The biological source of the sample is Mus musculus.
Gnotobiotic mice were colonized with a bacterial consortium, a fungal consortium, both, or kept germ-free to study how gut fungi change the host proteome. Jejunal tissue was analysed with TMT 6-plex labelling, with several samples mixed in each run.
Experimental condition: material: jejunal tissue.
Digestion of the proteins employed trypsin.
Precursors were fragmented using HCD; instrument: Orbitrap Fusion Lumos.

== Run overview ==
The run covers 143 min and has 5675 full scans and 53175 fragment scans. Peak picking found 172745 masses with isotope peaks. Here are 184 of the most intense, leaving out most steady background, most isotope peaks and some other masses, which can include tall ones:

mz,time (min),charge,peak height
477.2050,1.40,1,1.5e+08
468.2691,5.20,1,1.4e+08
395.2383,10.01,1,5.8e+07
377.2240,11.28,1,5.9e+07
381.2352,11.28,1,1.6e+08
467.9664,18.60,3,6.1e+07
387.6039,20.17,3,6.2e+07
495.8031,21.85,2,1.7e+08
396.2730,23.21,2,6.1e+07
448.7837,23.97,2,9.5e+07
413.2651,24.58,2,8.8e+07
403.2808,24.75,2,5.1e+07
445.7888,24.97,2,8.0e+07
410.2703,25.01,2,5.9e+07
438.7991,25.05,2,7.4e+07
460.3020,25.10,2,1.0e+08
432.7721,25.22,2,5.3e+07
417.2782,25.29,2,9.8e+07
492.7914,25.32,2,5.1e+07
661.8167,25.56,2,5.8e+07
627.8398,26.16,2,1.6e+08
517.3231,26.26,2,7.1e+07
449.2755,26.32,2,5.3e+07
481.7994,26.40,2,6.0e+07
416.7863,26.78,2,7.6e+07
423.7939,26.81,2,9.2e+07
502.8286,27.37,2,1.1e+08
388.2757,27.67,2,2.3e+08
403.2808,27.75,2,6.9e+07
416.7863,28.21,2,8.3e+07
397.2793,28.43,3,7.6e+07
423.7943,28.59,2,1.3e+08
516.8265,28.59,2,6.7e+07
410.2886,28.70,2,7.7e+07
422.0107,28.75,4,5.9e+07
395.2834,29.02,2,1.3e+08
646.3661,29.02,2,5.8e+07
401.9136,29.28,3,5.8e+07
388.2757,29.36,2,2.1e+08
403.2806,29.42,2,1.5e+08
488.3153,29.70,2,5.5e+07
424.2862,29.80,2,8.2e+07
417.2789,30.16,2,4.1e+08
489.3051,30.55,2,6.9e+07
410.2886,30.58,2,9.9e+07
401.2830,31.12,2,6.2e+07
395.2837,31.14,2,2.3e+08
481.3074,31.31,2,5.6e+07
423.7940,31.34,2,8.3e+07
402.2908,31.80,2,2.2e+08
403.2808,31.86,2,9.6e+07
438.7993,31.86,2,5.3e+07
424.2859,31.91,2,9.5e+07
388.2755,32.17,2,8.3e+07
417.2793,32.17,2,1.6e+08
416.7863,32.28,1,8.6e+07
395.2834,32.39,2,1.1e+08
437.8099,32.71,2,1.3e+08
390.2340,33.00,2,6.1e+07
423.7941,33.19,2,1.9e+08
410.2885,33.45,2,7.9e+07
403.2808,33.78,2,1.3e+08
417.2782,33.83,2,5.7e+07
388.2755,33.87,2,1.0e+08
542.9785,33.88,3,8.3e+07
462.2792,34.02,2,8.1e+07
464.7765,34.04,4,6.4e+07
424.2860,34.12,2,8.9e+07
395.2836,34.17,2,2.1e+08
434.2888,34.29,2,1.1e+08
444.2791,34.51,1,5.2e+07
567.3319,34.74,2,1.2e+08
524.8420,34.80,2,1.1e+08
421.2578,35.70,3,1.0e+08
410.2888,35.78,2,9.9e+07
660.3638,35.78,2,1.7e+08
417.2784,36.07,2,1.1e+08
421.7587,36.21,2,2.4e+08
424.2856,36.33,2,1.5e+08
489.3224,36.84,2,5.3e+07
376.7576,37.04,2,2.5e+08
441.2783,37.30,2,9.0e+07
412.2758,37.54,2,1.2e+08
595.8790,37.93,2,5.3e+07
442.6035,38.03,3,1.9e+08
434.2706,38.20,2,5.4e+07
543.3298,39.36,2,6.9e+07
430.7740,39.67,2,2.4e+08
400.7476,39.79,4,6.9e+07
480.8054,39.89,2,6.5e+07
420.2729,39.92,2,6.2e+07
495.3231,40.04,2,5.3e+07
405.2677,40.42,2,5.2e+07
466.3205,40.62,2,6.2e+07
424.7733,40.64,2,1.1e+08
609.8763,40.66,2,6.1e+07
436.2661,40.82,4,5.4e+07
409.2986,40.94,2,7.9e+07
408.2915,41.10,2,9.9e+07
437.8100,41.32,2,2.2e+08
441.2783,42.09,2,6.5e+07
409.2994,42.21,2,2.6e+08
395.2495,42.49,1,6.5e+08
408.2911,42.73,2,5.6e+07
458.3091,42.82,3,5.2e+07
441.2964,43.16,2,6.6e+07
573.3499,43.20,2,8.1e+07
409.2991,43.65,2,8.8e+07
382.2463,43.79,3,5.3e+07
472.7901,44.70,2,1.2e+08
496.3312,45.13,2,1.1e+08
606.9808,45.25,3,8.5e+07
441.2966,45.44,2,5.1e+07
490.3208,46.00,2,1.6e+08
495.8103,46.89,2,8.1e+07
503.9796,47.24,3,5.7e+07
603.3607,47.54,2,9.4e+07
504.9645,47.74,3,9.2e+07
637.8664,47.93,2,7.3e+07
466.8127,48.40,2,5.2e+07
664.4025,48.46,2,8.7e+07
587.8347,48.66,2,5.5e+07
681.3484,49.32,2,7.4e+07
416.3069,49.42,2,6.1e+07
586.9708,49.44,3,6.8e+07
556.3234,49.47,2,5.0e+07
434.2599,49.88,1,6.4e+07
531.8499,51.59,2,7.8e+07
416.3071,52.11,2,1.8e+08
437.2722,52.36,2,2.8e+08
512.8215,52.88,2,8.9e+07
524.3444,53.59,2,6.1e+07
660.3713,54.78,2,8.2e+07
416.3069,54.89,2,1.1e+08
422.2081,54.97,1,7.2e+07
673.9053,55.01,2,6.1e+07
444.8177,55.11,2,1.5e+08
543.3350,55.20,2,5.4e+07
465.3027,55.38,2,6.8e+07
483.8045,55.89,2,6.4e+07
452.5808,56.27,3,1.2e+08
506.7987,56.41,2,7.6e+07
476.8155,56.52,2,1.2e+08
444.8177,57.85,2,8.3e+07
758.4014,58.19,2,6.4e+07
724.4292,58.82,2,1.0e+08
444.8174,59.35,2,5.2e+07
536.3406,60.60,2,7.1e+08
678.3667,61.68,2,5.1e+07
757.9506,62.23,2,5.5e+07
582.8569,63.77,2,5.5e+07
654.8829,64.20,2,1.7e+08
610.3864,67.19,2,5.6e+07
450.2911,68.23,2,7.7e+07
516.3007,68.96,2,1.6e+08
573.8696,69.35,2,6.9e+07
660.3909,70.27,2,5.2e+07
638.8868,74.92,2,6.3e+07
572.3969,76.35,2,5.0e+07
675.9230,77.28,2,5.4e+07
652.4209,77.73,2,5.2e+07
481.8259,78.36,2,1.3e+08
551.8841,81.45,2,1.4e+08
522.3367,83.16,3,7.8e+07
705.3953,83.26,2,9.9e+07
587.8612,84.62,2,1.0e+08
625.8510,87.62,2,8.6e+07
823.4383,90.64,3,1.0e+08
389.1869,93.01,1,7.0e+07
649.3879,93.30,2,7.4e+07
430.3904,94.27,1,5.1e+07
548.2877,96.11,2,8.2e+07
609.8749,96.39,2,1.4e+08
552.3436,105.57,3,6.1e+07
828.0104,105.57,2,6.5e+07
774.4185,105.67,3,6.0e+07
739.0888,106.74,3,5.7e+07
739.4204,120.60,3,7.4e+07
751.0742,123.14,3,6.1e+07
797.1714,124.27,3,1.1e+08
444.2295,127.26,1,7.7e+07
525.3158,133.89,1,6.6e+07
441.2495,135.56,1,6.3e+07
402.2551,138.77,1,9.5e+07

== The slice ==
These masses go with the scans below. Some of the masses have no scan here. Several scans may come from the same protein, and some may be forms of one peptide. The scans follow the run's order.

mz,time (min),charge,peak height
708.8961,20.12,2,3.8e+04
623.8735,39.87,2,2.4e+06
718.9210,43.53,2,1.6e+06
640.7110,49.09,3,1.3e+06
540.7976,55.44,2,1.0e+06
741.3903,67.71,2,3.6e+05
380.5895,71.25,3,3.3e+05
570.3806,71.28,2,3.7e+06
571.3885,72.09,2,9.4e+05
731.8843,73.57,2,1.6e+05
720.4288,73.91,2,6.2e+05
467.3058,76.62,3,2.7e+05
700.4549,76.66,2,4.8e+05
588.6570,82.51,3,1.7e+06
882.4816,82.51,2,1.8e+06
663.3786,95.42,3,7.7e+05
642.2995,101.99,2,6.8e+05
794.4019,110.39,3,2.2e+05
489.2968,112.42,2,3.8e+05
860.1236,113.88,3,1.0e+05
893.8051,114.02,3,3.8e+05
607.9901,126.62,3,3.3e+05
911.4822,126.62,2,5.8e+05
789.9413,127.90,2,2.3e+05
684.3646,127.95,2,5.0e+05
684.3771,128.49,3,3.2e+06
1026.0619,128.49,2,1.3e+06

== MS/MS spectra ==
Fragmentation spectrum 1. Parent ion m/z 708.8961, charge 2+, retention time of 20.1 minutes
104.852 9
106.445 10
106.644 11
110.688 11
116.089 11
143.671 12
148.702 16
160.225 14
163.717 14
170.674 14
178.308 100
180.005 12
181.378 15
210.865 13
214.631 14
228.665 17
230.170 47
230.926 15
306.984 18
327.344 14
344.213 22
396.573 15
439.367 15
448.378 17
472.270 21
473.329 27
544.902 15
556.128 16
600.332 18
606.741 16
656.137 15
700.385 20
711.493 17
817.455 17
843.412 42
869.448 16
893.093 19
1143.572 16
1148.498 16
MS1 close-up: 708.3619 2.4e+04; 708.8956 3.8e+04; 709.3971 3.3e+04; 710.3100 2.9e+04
Top candidate: [TMT6plex]-NQQGADTPK[TMT6plex]
Certainty: 0.98
Protein: SEC14-like protein 2 (Sec14l2, Q99J08)
Peak annotations: cleaved tag at 230.170, b1 at 344.213, b2 at 472.270, y2 at 473.329, b3 at 600.332, precursor-NH3++ at 700.385, y6 at 817.455, b6 at 843.412

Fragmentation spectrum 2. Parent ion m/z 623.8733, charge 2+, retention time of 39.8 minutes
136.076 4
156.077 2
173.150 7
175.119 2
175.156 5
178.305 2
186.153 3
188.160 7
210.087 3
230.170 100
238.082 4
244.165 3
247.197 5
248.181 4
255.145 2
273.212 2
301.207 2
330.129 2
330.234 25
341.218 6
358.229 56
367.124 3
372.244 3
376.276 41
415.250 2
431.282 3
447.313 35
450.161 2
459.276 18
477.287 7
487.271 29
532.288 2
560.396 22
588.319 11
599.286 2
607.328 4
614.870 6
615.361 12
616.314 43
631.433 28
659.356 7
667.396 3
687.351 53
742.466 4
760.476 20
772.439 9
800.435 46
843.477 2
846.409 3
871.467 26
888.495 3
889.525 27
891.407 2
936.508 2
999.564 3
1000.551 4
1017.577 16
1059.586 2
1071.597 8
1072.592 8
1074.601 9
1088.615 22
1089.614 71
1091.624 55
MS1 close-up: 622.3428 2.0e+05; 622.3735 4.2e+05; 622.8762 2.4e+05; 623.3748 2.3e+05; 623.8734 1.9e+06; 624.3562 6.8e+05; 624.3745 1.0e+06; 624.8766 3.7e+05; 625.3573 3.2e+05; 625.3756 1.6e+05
Top candidate: [TMT6plex]-QEEALAK[TMT6plex]
Certainty: 0.99
Protein: SEC14-like protein 2 (Sec14l2, Q99J08)
Peak annotations: cleaved tag at 230.170, internal EEA at 330.129, a1 at 330.234, b1 at 358.229, y1 at 376.276, y2 at 447.313, a2 at 459.276, b2 at 487.271, y3 at 560.396, a3 at 588.319, b3-NH3 at 599.286, precursor-H2O++ at 614.870, precursor-NH3++ at 615.361, b3 at 616.314, y4 at 631.433, a4 at 659.356, b4 at 687.351, y5-H2O at 742.466, y5 at 760.476, a5 at 772.439, b5 at 800.435, a6 at 843.477, b6 at 871.467, y6 at 889.525

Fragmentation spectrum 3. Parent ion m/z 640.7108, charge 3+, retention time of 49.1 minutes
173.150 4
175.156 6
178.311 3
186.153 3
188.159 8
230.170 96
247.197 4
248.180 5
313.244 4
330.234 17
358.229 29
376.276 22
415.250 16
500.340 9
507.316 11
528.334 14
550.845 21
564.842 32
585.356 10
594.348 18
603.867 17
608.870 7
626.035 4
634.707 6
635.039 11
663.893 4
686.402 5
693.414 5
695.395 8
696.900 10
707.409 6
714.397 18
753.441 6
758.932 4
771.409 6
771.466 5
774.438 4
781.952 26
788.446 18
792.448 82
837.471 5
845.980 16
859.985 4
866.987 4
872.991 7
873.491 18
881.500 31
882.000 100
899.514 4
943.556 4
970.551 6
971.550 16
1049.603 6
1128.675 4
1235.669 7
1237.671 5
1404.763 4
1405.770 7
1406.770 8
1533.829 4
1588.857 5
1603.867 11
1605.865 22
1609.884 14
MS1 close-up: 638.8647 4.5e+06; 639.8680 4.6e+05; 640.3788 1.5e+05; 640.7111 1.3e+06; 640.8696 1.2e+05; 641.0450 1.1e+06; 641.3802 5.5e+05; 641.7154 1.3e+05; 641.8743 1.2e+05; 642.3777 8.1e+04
Top candidate: [TMT6plex]-QGLGEGK[TMT6plex]PTSMK[TMT6plex]
Certainty: 0.99
Protein: Cytochrome P450 3A13 (Cyp3a13, Q64464)
Peak annotations: cleaved tag at 230.170, a1 at 330.234, b1 at 358.229, y1 at 376.276, b2 at 415.250, a3 at 500.340, y2 at 507.316, b3 at 528.334, b7++ at 564.842, b4 at 585.356, y3 at 594.348, y7++ at 603.867, precursor-H2O+++ at 634.707, precursor-NH3+++ at 635.039, b9++ at 663.893, a5 at 686.402, y4 at 695.395, y9++ at 696.900, b10++ at 707.409, b5 at 714.397, y10++ at 753.441, y5-H2O at 774.438, y11++ at 781.952, y5 at 792.448, b7 at 1128.675

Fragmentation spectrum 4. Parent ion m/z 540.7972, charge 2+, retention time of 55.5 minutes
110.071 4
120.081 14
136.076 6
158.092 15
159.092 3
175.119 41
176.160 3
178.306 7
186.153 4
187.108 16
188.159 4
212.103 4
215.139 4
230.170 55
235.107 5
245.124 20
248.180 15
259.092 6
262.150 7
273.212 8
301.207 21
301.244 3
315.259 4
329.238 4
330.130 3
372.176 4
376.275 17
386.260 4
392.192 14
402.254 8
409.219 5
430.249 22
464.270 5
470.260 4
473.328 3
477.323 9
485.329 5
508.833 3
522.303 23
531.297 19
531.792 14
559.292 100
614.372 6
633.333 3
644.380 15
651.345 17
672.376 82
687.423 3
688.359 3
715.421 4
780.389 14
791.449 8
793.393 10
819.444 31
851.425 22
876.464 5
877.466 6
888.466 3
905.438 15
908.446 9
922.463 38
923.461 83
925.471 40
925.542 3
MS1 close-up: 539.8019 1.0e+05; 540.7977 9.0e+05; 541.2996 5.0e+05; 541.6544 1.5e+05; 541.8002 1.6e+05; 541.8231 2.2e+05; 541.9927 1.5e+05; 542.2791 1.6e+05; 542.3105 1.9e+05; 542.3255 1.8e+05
Top candidate: [TMT6plex]-AEEIFSR
Certainty: 0.98
Protein: Cholinesterase (Bche, Q03311) (or a close relative)
Peak annotations: immonium F at 120.081, y1-NH3 at 158.092, y1 at 175.119, cleaved tag at 230.170, internal FS at 235.107, y2-NH3 at 245.124, internal EE at 259.092, y2 at 262.150, a1 at 273.212, b1 at 301.207, internal EEI at 372.176, y3-NH3 at 392.192, a2 at 402.254, y3 at 409.219, b2 at 430.249, y4 at 522.303, a3 at 531.297, precursor-H2O++ at 531.792, b3 at 559.292, y5-H2O at 633.333, a4 at 644.380, y5 at 651.345, b4 at 672.376, y6 at 780.389, a5 at 791.449, b5 at 819.444, b6-H2O at 888.466

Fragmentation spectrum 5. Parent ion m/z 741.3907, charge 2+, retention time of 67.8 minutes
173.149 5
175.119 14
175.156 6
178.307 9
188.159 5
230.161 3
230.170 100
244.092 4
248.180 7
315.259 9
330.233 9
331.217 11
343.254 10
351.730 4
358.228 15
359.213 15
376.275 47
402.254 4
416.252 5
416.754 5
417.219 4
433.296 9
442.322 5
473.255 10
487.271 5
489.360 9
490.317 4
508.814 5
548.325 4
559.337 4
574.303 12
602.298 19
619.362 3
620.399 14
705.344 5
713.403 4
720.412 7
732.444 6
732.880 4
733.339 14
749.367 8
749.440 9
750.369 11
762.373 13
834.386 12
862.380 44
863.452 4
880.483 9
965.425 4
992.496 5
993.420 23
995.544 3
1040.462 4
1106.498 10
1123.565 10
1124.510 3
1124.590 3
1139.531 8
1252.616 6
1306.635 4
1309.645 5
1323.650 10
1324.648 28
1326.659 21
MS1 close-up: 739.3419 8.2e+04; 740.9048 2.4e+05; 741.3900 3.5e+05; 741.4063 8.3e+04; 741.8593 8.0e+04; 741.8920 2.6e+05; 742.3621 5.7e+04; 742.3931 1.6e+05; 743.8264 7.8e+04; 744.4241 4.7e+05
Top candidate: [TMT6plex]-ENEMEMIK[TMT6plex]
Certainty: 0.99
Protein: Cholinesterase (Bche, Q03311)
Peak annotations: cleaved tag at 230.170, a1 at 331.217, b1 at 359.213, y1 at 376.275, b2 at 473.255, y2 at 489.360, a3 at 574.303, b3 at 602.298, y3 at 620.399, a4 at 705.344, precursor-NH3++ at 732.880, b4 at 733.339, y4 at 749.440, a5 at 834.386, b5 at 862.380, y5-NH3 at 863.452, y5 at 880.483, a6 at 965.425, y6-NH3 at 992.496, b6 at 993.420, b7 at 1106.498, y7 at 1123.565

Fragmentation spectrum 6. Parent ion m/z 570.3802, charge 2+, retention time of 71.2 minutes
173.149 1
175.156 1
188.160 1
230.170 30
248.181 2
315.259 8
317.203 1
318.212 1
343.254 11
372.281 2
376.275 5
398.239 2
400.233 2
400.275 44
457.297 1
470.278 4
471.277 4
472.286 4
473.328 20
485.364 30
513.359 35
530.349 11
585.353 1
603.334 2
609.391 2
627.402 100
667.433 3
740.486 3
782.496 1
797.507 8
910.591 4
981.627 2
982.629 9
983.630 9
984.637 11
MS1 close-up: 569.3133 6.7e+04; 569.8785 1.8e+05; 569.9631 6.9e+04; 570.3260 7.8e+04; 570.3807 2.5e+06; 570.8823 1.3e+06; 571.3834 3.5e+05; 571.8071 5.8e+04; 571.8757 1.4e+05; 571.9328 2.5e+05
Top candidate: [TMT6plex]-LGIPGPK[TMT6plex]
Certainty: 0.99
Protein: Cytochrome P450 3A13 (Cyp3a13, Q64464) (or a close relative)
Peak annotations: cleaved tag at 230.170, a1 at 315.259, b1 at 343.254, a2 at 372.281, y1 at 376.275, b2 at 400.275, y2 at 473.328, a3 at 485.364, b3 at 513.359, y3 at 530.349, y4-H2O at 609.391, y4 at 627.402, b5 at 667.433, y5 at 740.486, y6 at 797.507

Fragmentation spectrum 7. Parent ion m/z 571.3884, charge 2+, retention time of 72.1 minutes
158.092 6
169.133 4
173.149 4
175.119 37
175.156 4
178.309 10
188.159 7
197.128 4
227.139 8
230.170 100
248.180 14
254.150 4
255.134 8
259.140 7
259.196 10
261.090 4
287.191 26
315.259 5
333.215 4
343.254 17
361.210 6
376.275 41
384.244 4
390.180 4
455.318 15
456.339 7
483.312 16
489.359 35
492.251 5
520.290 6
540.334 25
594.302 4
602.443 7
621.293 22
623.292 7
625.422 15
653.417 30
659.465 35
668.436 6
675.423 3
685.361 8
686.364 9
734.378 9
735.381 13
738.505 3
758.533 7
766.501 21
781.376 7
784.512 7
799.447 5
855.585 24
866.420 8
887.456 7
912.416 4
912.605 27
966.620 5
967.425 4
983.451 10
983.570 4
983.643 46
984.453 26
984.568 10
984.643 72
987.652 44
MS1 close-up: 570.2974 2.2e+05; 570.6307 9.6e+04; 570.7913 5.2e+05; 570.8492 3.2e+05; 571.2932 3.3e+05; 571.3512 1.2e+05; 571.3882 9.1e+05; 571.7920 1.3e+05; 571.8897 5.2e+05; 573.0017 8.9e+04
Top candidate: [TMT6plex]-GPVGILK[TMT6plex]
Certainty: 0.99
Protein: Cytochrome P450 3A13 (Cyp3a13, Q64464)
Peak annotations: cleaved tag at 230.170, internal PVG at 254.150, a1 at 259.196, b1 at 287.191, y1 at 376.275, b2 at 384.244, a3 at 455.318, b3 at 483.312, y2 at 489.359, b4 at 540.334, y3 at 602.443, a5 at 625.422, b5 at 653.417, y4 at 659.465, a6 at 738.505, y5 at 758.533, b6 at 766.501, y6 at 855.585

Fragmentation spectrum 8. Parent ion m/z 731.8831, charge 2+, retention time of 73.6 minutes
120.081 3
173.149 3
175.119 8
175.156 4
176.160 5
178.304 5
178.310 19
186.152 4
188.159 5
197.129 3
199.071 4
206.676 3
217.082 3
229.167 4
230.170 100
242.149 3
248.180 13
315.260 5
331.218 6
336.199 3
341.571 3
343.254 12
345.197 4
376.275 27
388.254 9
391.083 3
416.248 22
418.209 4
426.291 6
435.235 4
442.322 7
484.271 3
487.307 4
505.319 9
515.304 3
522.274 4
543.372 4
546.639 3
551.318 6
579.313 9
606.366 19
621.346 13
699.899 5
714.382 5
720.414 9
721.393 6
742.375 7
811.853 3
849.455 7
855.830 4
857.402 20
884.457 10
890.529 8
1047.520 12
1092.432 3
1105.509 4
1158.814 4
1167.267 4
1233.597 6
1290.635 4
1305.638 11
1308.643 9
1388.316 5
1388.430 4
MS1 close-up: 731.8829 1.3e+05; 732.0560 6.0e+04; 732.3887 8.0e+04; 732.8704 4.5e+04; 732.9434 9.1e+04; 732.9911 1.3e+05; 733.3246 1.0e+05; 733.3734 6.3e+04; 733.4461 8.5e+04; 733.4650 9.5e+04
Top candidate: [TMT6plex]-WYYDTEK[TMT6plex]
Certainty: 0.99
Protein: Kunitz-type protease inhibitor 2 (Spint2, Q9WU03)
Peak annotations: cleaved tag at 230.170, y1 at 376.275, a1 at 388.254, b1 at 416.248, y2-H2O at 487.307, y2 at 505.319, a2 at 551.318, b2 at 579.313, y3 at 606.366, a3 at 714.382, y4 at 721.393, b3 at 742.375, b4 at 857.402, y5 at 884.457, y6 at 1047.520

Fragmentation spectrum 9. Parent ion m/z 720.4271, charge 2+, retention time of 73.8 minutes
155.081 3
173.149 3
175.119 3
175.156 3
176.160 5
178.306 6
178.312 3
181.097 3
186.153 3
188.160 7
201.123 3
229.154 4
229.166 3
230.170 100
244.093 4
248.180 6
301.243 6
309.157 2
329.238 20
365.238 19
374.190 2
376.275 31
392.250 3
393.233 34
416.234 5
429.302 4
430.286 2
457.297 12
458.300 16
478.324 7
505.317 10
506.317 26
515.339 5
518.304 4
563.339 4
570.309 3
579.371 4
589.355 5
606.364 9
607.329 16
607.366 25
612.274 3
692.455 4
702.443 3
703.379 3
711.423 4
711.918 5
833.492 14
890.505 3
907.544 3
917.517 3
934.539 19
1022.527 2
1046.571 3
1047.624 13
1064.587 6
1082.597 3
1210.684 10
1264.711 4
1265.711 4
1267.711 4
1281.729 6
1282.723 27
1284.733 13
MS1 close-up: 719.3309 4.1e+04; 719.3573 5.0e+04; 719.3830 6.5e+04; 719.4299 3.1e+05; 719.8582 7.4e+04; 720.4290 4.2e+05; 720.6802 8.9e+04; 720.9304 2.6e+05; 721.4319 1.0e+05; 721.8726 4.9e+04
Top candidate: [TMT6plex]-YLTLNTEK[TMT6plex]
Certainty: 0.99
Protein: Cholinesterase (Bche, Q03311)
Peak annotations: cleaved tag at 230.170, a1 at 365.238, y1 at 376.275, b1 at 393.233, a2 at 478.324, y2 at 505.317, b2 at 506.317, a3 at 579.371, b3-H2O at 589.355, y3 at 606.364, b3 at 607.366, b4-H2O at 702.443, y4-NH3 at 703.379, precursor-H2O++ at 711.423, precursor-NH3++ at 711.918, y5 at 833.492, y6 at 934.539, b7-H2O at 1046.571, y7 at 1047.624, b7 at 1064.587

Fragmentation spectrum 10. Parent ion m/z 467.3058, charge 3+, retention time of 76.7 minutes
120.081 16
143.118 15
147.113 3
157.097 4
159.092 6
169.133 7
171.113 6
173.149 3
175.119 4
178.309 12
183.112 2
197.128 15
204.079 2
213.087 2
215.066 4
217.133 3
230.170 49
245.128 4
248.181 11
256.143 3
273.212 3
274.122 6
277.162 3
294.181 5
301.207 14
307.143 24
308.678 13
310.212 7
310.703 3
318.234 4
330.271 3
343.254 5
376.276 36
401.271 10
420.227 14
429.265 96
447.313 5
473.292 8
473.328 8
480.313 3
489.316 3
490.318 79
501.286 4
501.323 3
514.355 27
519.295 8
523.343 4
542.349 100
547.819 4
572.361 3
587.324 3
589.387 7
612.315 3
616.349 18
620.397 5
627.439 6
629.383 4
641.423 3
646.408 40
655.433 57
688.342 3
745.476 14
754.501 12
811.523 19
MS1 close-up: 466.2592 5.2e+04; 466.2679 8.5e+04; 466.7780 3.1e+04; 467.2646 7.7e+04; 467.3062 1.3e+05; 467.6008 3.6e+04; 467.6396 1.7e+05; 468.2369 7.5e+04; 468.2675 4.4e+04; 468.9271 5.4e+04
Top candidate: [TMT6plex]-AQILVGVNK[TMT6plex]
Certainty: 0.99
Protein: Cholinesterase (Bche, Q03311)
Peak annotations: internal VG at 157.097, cleaved tag at 230.170, a1 at 273.212, b1 at 301.207, y1 at 376.276, a2 at 401.271, b2 at 429.265, y2-NH3 at 473.292, y2 at 490.318, a3 at 514.355, b3 at 542.349, y3-NH3 at 572.361, y3 at 589.387, a4 at 627.439, y4-NH3 at 629.383, y4 at 646.408, b4 at 655.433, y5 at 745.476, b5 at 754.501, b6 at 811.523

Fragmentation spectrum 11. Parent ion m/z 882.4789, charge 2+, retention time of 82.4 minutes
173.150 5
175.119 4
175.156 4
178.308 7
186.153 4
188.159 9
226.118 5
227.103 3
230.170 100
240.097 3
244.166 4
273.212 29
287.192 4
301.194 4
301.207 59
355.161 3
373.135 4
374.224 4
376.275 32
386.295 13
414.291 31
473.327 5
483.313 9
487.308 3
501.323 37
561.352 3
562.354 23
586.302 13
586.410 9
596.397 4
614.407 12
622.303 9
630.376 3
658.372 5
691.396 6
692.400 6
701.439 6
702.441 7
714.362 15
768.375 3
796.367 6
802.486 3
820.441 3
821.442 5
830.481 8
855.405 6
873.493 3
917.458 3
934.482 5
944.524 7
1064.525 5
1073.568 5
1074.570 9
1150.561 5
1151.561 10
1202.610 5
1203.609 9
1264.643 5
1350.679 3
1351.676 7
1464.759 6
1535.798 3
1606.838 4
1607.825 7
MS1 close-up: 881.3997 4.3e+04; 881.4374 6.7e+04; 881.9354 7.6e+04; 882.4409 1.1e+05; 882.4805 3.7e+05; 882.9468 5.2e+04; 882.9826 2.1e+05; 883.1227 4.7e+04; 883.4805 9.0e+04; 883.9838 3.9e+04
Top candidate: [TMT6plex]-AISISENEEWK[TMT6plex]
Certainty: 0.99
Protein: Cytochrome P450 3A13 (Cyp3a13, Q64464)
Peak annotations: cleaved tag at 230.170, a1 at 273.212, b1 at 301.207, internal ENE at 373.135, y1 at 376.275, a2 at 386.295, b2 at 414.291, a3 at 473.327, b3-H2O at 483.313, b3 at 501.323, y2 at 562.354, a4 at 586.410, b4-H2O at 596.397, b4 at 614.407, y3 at 691.396, b5 at 701.439, a6 at 802.486, y4 at 820.441, b6 at 830.481, y5-NH3 at 917.458, y5 at 934.482, b7 at 944.524, b8 at 1073.568, y7 at 1150.561, b9 at 1202.610, y9 at 1350.679

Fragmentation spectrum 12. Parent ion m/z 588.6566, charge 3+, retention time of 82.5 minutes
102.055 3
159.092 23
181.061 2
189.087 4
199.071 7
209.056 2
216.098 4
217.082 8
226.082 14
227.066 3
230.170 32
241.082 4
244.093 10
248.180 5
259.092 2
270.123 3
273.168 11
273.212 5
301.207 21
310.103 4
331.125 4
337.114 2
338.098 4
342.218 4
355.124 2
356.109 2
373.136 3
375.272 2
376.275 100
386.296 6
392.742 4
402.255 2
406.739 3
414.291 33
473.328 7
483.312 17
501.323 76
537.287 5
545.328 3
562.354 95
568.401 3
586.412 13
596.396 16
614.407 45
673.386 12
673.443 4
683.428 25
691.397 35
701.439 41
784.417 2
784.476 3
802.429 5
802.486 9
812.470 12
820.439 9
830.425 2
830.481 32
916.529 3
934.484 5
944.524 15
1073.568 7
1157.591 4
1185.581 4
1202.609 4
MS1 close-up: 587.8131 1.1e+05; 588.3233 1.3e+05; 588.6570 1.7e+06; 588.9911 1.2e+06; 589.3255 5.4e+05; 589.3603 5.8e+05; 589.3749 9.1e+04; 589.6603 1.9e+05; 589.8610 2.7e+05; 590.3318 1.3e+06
The same neutral mass as scan 11, at another charge and at about the same time. The peaks in common include scan 11's b7, b8, b9, y1, y2, y3, y4 and y5.
Top candidate: [TMT6plex]-AISISENEEWK[TMT6plex]
Certainty: 0.99
Protein: Cytochrome P450 3A13 (Cyp3a13, Q64464)
Peak annotations: immonium E at 102.055, immonium W at 159.092, internal SE-CO at 189.087, internal SE-H2O at 199.071, internal EN-CO at 216.098, internal SE at 217.082, internal EN-H2O at 226.082, cleaved tag at 230.170, internal EE-H2O at 241.082, internal EN at 244.093, internal EE at 259.092, y2-NH3++ at 273.168, a1 at 273.212, b1 at 301.207, internal SEN at 331.125, internal ENE-H2O at 355.124, internal ENE at 373.136, y1 at 376.275, a2 at 386.296, b2 at 414.291, a3 at 473.328, b3-H2O at 483.312, b3 at 501.323, y2-NH3 at 545.328, y2 at 562.354, a4 at 586.412, b4-H2O at 596.396, b4 at 614.407, y3-H2O at 673.386, a5 at 673.443, b5-H2O at 683.428, y3 at 691.397, b5 at 701.439, y4-H2O at 802.429, a6 at 802.486, b6-H2O at 812.470, y4 at 820.439, b6 at 830.481, a7 at 916.529, y5 at 934.484, b7 at 944.524, b8 at 1073.568, b9-NH3 at 1185.581, b9 at 1202.609

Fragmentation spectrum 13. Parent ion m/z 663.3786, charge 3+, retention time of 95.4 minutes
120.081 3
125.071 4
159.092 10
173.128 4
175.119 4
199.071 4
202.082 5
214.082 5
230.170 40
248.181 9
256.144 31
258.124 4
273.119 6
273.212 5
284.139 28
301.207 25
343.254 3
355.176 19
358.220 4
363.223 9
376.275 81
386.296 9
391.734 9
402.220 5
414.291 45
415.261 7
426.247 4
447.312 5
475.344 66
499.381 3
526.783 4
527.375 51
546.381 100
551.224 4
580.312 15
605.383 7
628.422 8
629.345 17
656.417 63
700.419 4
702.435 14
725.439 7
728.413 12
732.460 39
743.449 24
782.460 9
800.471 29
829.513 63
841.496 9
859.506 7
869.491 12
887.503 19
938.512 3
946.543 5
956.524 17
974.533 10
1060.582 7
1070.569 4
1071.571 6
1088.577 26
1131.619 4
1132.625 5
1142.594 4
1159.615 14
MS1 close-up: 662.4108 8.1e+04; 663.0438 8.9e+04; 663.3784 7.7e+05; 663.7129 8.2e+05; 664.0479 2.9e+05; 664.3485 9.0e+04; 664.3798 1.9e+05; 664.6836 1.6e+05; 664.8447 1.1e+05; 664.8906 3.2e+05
Top candidate: [TMT6plex]-AILESGSSNAPWAVK[TMT6plex]
Certainty: 0.99
Protein: Cholinesterase (Bche, Q03311)
Peak annotations: immonium W at 159.092, internal SN at 202.082, cleaved tag at 230.170, internal PW-CO at 256.144, internal WA at 258.124, internal SNA at 273.119, a1 at 273.212, internal PW at 284.139, b1 at 301.207, internal APW at 355.176, y4-NH3++ at 358.220, y1 at 376.275, a2 at 386.296, b2 at 414.291, y5++ at 415.261, y2 at 475.344, a3 at 499.381, b3 at 527.375, y3 at 546.381, a4 at 628.422, b4 at 656.417, b5-H2O at 725.439, y4 at 732.460, b5 at 743.449, b6-H2O at 782.460, b6 at 800.471, y5 at 829.513, a7 at 859.506, b7-H2O at 869.491, b7 at 887.503, a8 at 946.543, b8-H2O at 956.524, b8 at 974.533, a9 at 1060.582, b9-H2O at 1070.569, b9 at 1088.577, a10 at 1131.619, a10 13C at 1132.625, b10-NH3 at 1142.594, b10 at 1159.615

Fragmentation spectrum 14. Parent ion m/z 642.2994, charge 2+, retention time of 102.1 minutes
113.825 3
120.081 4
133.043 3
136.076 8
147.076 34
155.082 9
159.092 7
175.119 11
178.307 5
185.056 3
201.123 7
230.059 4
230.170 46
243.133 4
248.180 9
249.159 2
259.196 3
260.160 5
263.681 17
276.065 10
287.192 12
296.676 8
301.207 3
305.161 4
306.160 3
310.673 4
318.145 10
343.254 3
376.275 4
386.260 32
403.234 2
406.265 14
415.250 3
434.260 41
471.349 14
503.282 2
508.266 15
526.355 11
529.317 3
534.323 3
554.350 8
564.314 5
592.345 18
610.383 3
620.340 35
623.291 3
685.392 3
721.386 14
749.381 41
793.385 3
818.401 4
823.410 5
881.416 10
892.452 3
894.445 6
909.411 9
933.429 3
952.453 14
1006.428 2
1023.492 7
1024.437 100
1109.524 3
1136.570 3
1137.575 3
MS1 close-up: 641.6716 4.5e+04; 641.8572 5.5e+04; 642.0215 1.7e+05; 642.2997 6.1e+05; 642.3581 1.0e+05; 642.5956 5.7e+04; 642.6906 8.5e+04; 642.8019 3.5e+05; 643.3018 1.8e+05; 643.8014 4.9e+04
Top candidate: [TMT6plex]-GFWEC[Carbamidomethyl]DIQ
Certainty: 0.99
Protein: Cytochrome P450 3A13 (Cyp3a13, Q64464)
Peak annotations: immonium F at 120.081, immonium C(cam) at 133.043, y1 at 147.076, immonium W at 159.092, cleaved tag at 230.170, y2-NH3 at 243.133, a1 at 259.196, y2 at 260.160, internal C[Carbamidomethyl]D at 276.065, b1 at 287.192, a2 at 406.265, b2 at 434.260, a3 at 592.345, b3 at 620.340, a4 at 721.386, b4 at 749.381, a5 at 881.416, b5 at 909.411, b6-H2O at 1006.428, b6 at 1024.437

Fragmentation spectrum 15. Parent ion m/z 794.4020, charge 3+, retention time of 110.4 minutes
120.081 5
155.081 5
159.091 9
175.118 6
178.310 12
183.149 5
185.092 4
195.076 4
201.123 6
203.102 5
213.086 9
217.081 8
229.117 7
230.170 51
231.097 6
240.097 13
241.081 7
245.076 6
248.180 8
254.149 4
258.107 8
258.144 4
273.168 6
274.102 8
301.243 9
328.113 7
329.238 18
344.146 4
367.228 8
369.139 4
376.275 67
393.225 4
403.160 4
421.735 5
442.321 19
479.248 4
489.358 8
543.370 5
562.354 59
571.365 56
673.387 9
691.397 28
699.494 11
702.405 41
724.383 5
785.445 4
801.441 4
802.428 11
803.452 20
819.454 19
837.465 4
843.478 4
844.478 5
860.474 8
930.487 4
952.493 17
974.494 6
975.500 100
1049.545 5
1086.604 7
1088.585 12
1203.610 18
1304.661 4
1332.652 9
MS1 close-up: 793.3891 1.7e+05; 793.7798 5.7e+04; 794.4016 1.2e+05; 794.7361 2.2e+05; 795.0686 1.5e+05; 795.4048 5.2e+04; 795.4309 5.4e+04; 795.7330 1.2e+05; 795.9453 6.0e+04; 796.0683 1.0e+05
Top candidate: [TMT6plex]-VLEMTGDIDETEQEWK[TMT6plex]
Certainty: 0.99
Protein: Cholinesterase (Bche, Q03311)
Peak annotations: immonium W at 159.091, internal DI-CO at 201.123, internal ET-CO at 203.102, internal ET-H2O at 213.086, internal DE-CO at 217.081, internal DI at 229.117, cleaved tag at 230.170, internal ET at 231.097, internal EQ-H2O at 240.097, internal DE at 245.076, internal EQ at 258.107, y2-NH3++ at 273.168, internal TGD at 274.102, a1 at 301.243, b1 at 329.238, internal DID at 344.146, y1 at 376.275, b2 at 442.321, a3 at 543.370, y2 at 562.354, b3 at 571.365, y3-H2O at 673.387, y3 at 691.397, b4 at 702.405, b5-H2O at 785.445, y4-H2O at 801.441, y4-NH3 at 802.428, b5 at 803.452, y4 at 819.454, b6 at 860.474, y5-H2O at 930.487, b7 at 975.500, y6 at 1049.545, b8 at 1088.585, b9 at 1203.610, a10 at 1304.661, b10 at 1332.652

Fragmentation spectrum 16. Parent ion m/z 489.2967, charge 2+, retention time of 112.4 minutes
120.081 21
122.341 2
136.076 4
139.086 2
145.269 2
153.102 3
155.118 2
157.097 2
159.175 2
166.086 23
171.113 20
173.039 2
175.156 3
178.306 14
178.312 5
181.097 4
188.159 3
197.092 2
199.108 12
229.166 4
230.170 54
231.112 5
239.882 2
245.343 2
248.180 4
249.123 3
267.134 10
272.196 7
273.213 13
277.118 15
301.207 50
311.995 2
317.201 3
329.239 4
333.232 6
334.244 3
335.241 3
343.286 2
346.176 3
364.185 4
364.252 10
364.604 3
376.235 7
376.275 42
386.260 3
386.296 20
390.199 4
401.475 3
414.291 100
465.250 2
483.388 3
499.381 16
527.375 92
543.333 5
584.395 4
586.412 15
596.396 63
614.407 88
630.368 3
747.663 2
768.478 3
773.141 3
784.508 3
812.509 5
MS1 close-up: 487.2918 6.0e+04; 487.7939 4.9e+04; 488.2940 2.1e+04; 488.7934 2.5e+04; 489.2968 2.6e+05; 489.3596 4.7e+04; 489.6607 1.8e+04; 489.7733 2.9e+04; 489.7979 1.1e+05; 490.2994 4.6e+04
Top candidate: [TMT6plex]-ALLSPTF
Certainty: 0.98
Protein: Cytochrome P450 3A13 (Cyp3a13, Q64464) (or a close relative)
Peak annotations: immonium F at 120.081, y1 at 166.086, internal PT-CO at 171.113, internal PT-H2O at 181.097, internal PT at 199.108, cleaved tag at 230.170, y2-H2O at 249.123, y2 at 267.134, a1 at 273.213, b1 at 301.207, y3-H2O at 346.176, y3 at 364.185, a2 at 386.296, b2 at 414.291, a3 at 499.381, b3 at 527.375, a4 at 586.412, b4-H2O at 596.396, b4 at 614.407, a6 at 784.508, b6 at 812.509

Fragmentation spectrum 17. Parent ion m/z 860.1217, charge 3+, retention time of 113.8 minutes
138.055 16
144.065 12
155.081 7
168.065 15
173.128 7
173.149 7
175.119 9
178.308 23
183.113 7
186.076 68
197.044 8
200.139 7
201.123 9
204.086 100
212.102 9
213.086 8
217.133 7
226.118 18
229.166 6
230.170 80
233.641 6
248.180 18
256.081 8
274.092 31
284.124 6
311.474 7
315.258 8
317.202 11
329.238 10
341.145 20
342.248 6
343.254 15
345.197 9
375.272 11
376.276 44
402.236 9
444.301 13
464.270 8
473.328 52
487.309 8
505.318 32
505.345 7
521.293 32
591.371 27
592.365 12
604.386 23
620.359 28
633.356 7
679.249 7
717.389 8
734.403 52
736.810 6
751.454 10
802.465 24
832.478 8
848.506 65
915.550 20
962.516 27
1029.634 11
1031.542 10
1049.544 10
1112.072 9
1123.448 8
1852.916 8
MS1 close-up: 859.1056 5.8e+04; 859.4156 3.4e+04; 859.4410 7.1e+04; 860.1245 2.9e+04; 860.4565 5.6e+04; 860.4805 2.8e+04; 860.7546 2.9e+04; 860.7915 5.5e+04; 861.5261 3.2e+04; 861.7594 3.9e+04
Top candidate: [TMT6plex]-SFGVNIDSLNNPQDPFVEK[TMT6plex]
Certainty: 0.99
Protein: Cytochrome P450 3A13 (Cyp3a13, Q64464)
Peak annotations: cleaved tag at 230.170, b1 at 317.202, internal PQD at 341.145, y1 at 376.276, b2 at 464.270, y2-H2O at 487.309, y2 at 505.318, b3 at 521.293, a4 at 592.365, y3 at 604.386, b4 at 620.359, b5 at 734.403, y4 at 751.454, y5 at 848.506, b7 at 962.516, b8-H2O at 1031.542, b8 at 1049.544

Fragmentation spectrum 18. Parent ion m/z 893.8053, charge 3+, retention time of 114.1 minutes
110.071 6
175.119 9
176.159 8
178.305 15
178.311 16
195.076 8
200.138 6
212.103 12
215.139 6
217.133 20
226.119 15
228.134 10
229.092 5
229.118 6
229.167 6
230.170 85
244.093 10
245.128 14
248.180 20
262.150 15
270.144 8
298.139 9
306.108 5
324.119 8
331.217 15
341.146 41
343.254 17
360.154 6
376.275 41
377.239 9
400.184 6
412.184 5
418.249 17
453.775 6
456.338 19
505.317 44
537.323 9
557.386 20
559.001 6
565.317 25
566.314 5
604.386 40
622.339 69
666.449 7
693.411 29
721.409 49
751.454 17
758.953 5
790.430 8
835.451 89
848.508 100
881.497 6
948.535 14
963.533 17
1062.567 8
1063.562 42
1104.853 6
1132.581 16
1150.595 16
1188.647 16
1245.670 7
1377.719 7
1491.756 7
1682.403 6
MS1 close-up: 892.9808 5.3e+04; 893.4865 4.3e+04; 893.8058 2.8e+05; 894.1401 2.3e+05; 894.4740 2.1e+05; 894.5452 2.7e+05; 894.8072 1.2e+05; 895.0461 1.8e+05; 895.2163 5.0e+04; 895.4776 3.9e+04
Relative to scan 17, this peptide measures about 101.05 Da heavier. The peaks in common include that scan's y1, y2, y3, y4 and y5. Moved by the same mass: scan 17's b1 to 418.249 (b2 here), b2 to 565.317 (b3 here), b3 to 622.339 (b4 here), b4 to 721.409 (b5 here), b5 to 835.451 (b6 here).
Top candidate: [TMT6plex]-TSFGVNIDSLNNPQDPFVEK[TMT6plex]
Certainty: 0.99
Protein: Cytochrome P450 3A13 (Cyp3a13, Q64464)
Peak annotations: internal NI-CO at 200.138, internal NP at 212.103, internal PF-CO at 217.133, internal PQ at 226.119, internal NI at 228.134, internal NN at 229.092, internal ID at 229.118, cleaved tag at 230.170, internal QD at 244.093, internal PF at 245.128, b1 at 331.217, internal PQD at 341.146, internal DPF at 360.154, y1 at 376.275, b2 at 418.249, y2 at 505.317, a3 at 537.323, b3 at 565.317, y3 at 604.386, b4 at 622.339, a5 at 693.411, b5 at 721.409, y4 at 751.454, b6 at 835.451, y5 at 848.508, b7 at 948.535, y6 at 963.533, b8 at 1063.562, b9-H2O at 1132.581, b9 at 1150.595, y8 at 1188.647, b10-H2O at 1245.670, b11 at 1377.719, b12 at 1491.756

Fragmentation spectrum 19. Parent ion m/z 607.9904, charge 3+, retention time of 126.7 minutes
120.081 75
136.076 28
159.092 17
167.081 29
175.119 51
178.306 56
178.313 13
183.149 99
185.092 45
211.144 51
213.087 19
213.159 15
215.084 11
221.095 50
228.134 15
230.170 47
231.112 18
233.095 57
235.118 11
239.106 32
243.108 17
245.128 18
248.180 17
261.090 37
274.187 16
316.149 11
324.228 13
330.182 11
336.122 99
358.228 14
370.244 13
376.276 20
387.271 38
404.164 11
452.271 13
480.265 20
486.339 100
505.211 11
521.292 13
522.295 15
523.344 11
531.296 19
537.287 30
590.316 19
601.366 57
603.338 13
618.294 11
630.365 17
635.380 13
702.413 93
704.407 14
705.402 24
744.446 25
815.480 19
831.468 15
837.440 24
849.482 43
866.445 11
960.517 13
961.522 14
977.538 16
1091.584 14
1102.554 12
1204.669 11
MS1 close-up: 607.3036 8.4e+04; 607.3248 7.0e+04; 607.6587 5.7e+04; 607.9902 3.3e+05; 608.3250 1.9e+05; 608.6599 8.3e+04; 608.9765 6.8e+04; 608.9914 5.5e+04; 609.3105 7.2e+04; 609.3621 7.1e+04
Top candidate: EMFPIINQFTDVLVR
Certainty: 0.99
Protein: Cytochrome P450 3A13 (Cyp3a13, Q64464)
Peak annotations: immonium F at 120.081, y1 at 175.119, internal PI-CO at 183.149, internal PI at 211.144, internal VL at 213.159, internal IN at 228.134, a2 at 233.095, internal NQ at 243.108, internal FP at 245.128, b2 at 261.090, y2 at 274.187, internal TDV at 316.149, internal PII at 324.228, y3-NH3 at 370.244, y3 at 387.271, y8-H2O++ at 480.265, y4 at 486.339, b4 at 505.211, y13+++ at 521.292, y9-H2O++ at 537.287, y5 at 601.366, b5 at 618.294, y6 at 702.413, y7-H2O at 831.468, y7 at 849.482, y8-NH3 at 960.517, y8-NH3 13C at 961.522, y8 at 977.538, y9 at 1091.584, y10 at 1204.669

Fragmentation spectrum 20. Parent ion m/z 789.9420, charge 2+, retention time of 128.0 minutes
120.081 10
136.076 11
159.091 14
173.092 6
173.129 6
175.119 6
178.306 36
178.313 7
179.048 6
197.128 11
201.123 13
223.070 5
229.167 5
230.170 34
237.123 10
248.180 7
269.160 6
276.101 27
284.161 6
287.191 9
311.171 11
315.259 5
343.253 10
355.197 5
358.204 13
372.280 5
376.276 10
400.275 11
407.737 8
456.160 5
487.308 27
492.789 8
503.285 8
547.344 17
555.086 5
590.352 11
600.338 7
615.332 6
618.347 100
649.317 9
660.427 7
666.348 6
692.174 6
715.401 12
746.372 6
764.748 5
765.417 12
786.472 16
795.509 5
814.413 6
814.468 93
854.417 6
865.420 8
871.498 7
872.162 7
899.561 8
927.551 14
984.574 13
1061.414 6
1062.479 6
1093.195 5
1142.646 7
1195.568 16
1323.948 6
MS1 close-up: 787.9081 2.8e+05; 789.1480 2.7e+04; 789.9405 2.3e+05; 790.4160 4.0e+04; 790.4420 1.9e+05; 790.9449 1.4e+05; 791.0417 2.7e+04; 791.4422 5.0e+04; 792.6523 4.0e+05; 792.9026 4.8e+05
Top candidate: [TMT6plex]-GLSMPVLGGTVTAF
Certainty: 0.99
Protein: Cholinesterase (Bche, Q03311)
Peak annotations: immonium F at 120.081, internal TA at 173.092, internal LS-CO at 173.129, internal PV at 197.128, internal LS at 201.123, cleaved tag at 230.170, y2 at 237.123, b1 at 287.191, a2 at 372.280, b2 at 400.275, b3 at 487.308, a4 at 590.352, b4-H2O at 600.338, b4 at 618.347, b5 at 715.401, y8 at 765.417, a6 at 786.472, b6 at 814.468, a7 at 899.561, b7 at 927.551, b8 at 984.574, b10 at 1142.646

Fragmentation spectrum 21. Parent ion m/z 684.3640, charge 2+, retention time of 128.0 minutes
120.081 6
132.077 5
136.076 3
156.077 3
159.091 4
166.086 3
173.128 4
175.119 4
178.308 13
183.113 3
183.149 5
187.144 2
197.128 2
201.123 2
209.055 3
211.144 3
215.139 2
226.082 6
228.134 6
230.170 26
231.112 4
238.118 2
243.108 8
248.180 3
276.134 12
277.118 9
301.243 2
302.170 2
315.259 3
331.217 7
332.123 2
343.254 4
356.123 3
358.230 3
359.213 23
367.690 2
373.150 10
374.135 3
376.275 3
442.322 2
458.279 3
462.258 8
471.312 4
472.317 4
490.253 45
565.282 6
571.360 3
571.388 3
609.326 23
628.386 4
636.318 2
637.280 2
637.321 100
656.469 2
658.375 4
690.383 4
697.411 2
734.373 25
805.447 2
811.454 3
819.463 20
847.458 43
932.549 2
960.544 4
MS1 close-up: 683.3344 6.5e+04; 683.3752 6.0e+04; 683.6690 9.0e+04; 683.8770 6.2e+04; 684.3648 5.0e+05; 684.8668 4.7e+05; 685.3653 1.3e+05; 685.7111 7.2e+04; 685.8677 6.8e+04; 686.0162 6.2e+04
Top candidate: [TMT6plex]-EMFPIINQF
Certainty: 0.99
Protein: Cytochrome P450 3A13 (Cyp3a13, Q64464)
Peak annotations: immonium F at 120.081, y1 at 166.086, internal PI-CO at 183.149, internal PI at 211.144, internal IN at 228.134, cleaved tag at 230.170, internal NQ at 243.108, y2-H2O at 276.134, y2-NH3 at 277.118, a1 at 331.217, b1 at 359.213, a2 at 462.258, b2 at 490.253, a3 at 609.326, b3 at 637.321, b4 at 734.373, a5 at 819.463, b5 at 847.458, a6 at 932.549, b6 at 960.544

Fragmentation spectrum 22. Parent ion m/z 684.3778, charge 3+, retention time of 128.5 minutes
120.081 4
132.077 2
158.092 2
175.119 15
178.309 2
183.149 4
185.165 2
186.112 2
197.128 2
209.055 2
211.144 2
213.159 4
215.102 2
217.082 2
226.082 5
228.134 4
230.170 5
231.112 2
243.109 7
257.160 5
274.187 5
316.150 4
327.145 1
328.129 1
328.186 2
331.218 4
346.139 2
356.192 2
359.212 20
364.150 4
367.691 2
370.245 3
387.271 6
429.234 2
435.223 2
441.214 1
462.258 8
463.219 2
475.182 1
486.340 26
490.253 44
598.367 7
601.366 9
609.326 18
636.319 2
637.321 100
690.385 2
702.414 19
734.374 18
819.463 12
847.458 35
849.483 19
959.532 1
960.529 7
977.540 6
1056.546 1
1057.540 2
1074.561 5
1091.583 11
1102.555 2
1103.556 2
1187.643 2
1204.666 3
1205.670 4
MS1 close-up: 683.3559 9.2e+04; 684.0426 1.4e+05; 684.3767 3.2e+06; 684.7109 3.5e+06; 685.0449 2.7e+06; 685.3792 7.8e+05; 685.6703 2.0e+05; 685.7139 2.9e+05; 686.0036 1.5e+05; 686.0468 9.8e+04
Relative to scan 19, the neutral mass is about 229.16 Da heavier. Shared peaks include scan 19's y3, y4, y5, y6, y7, y8, y9 and y10. Shifted by that mass: that scan's b2 to 490.253, b4 to 734.374, b5 to 847.458.
Top candidate: [TMT6plex]-EMFPIINQFTDVLVR
Certainty: 0.99
Protein: Cytochrome P450 3A13 (Cyp3a13, Q64464)
Peak annotations: immonium F at 120.081, y1-NH3 at 158.092, y1 at 175.119, internal PI-CO at 183.149, internal VL-CO at 185.165, internal PI at 211.144, internal VL at 213.159, internal DV at 215.102, internal TD at 217.082, internal IN at 228.134, cleaved tag at 230.170, internal NQ at 243.109, y2-NH3 at 257.160, y2 at 274.187, internal TDV at 316.150, internal DVL at 328.186, a1 at 331.218, internal FTD-H2O at 346.139, internal INQ at 356.192, b1 at 359.212, internal FTD at 364.150, y3-NH3 at 370.245, y3 at 387.271, internal TDVL at 429.234, a2 at 462.258, internal FTDV at 463.219, y4 at 486.340, b2 at 490.253, y5 at 601.366, a3 at 609.326, b3 at 637.321, y6 at 702.414, b4 at 734.374, a5 at 819.463, b5 at 847.458, y7 at 849.483, y8-H2O at 959.532, y8 at 977.540, y9-NH3 at 1074.561, y9 at 1091.583, y10-NH3 at 1187.643, y10 at 1204.666, y10 13C at 1205.670

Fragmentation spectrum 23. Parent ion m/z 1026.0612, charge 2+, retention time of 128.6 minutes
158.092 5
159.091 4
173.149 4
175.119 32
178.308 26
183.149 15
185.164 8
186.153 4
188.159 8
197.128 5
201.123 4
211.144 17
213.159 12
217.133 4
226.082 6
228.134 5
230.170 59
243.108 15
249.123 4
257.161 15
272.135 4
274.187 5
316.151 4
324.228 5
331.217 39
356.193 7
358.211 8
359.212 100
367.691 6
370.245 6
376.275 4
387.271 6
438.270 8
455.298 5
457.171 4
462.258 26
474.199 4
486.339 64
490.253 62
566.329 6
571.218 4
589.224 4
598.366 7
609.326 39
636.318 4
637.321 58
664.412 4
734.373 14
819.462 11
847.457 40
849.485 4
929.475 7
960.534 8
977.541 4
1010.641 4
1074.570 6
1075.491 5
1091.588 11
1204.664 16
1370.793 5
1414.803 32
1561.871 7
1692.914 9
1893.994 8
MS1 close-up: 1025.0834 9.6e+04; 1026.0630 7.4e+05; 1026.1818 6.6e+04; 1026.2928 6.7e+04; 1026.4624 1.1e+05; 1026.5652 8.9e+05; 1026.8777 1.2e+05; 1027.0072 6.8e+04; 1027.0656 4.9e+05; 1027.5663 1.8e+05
Same neutral mass as scan 22, in a different charge state and at about the same time. The peaks in common include that scan's y1, y2, y3, y4, y7, y8, y9 and y10.
Top candidate: [TMT6plex]-EMFPIINQFTDVLVR
Certainty: 0.99
Protein: Cytochrome P450 3A13 (Cyp3a13, Q64464)
Peak annotations: y1-NH3 at 158.092, y1 at 175.119, internal PI-CO at 183.149, internal VL-CO at 185.164, internal PI at 211.144, internal VL at 213.159, internal IN at 228.134, cleaved tag at 230.170, internal NQ at 243.108, internal FT at 249.123, y2-NH3 at 257.161, y2 at 274.187, internal TDV at 316.151, internal PII at 324.228, a1 at 331.217, internal INQ at 356.193, internal FPI at 358.211, b1 at 359.212, y3-NH3 at 370.245, y3 at 387.271, internal PIIN at 438.270, a2 at 462.258, y4 at 486.339, b2 at 490.253, internal PIINQ at 566.329, a3 at 609.326, b3 at 637.321, b4 at 734.373, a5 at 819.462, b5 at 847.457, y7 at 849.485, b6 at 960.534, y8 at 977.541, y9 at 1091.588, y10 at 1204.664, y12 at 1414.803, y13 at 1561.871, y14 at 1692.914

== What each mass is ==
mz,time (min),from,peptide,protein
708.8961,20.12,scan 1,[TMT6plex]-NQQGADTPK[TMT6plex],Sec14l2
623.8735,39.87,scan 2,[TMT6plex]-QEEALAK[TMT6plex],Sec14l2
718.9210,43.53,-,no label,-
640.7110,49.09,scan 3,[TMT6plex]-QGLGEGK[TMT6plex]PTSMK[TMT6plex],Cyp3a13
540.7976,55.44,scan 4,[TMT6plex]-AEEIFSR,Bche (or a close relative)
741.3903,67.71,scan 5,[TMT6plex]-ENEMEMIK[TMT6plex],Bche
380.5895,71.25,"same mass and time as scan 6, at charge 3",[TMT6plex]-LGIPGPK[TMT6plex],Cyp3a13 (or a close relative)
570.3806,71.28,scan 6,[TMT6plex]-LGIPGPK[TMT6plex],Cyp3a13 (or a close relative)
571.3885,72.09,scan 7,[TMT6plex]-GPVGILK[TMT6plex],Cyp3a13
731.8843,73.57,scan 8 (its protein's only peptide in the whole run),[TMT6plex]-WYYDTEK[TMT6plex],Spint2 (rests on one peptide)
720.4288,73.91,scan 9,[TMT6plex]-YLTLNTEK[TMT6plex],Bche
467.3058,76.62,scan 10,[TMT6plex]-AQILVGVNK[TMT6plex],Bche
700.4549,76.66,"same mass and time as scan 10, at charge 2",[TMT6plex]-AQILVGVNK[TMT6plex],Bche
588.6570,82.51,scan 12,[TMT6plex]-AISISENEEWK[TMT6plex],Cyp3a13
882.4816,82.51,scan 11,[TMT6plex]-AISISENEEWK[TMT6plex],Cyp3a13
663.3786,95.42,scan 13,[TMT6plex]-AILESGSSNAPWAVK[TMT6plex],Bche
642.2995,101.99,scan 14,[TMT6plex]-GFWEC[Carbamidomethyl]DIQ,Cyp3a13
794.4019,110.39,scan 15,[TMT6plex]-VLEMTGDIDETEQEWK[TMT6plex],Bche
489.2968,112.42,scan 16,[TMT6plex]-ALLSPTF,Cyp3a13 (or a close relative)
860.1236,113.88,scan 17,[TMT6plex]-SFGVNIDSLNNPQDPFVEK[TMT6plex],Cyp3a13
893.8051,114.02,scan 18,[TMT6plex]-TSFGVNIDSLNNPQDPFVEK[TMT6plex],Cyp3a13
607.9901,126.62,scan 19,EMFPIINQFTDVLVR,Cyp3a13
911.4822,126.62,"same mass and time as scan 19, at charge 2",EMFPIINQFTDVLVR,Cyp3a13
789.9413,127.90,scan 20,[TMT6plex]-GLSMPVLGGTVTAF,Bche
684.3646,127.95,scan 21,[TMT6plex]-EMFPIINQF,Cyp3a13
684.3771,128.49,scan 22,[TMT6plex]-EMFPIINQFTDVLVR,Cyp3a13
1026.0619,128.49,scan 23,[TMT6plex]-EMFPIINQFTDVLVR,Cyp3a13

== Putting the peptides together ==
- Scans 1 and 2: 2 peptides of SEC14-like protein 2 (Sec14l2, Q99J08). These scans cover residues 12-18 and 395-403 of its 403 residues.
- Scans 3, 6, 7, 11, 12, 14, 16, 17, 18, 19, 21, 22 and 23: 10 peptides of Cytochrome P450 3A13 (Cyp3a13, Q64464). These scans cover residues 36-42, 56-63, 109-115, 117-127, 131-137, 144-158, 162-173 and 187-206 of its 503 residues. 2 of the peptides could also come from a close relative.
- Scans 4, 5, 9, 10, 13, 15 and 20: 7 peptides of Cholinesterase (Bche, Q03311). These scans cover residues 44-57, 249-263, 284-291, 344-352, 488-494, 529-536 and 558-573 of its 603 residues. 1 of the peptides could also come from a close relative.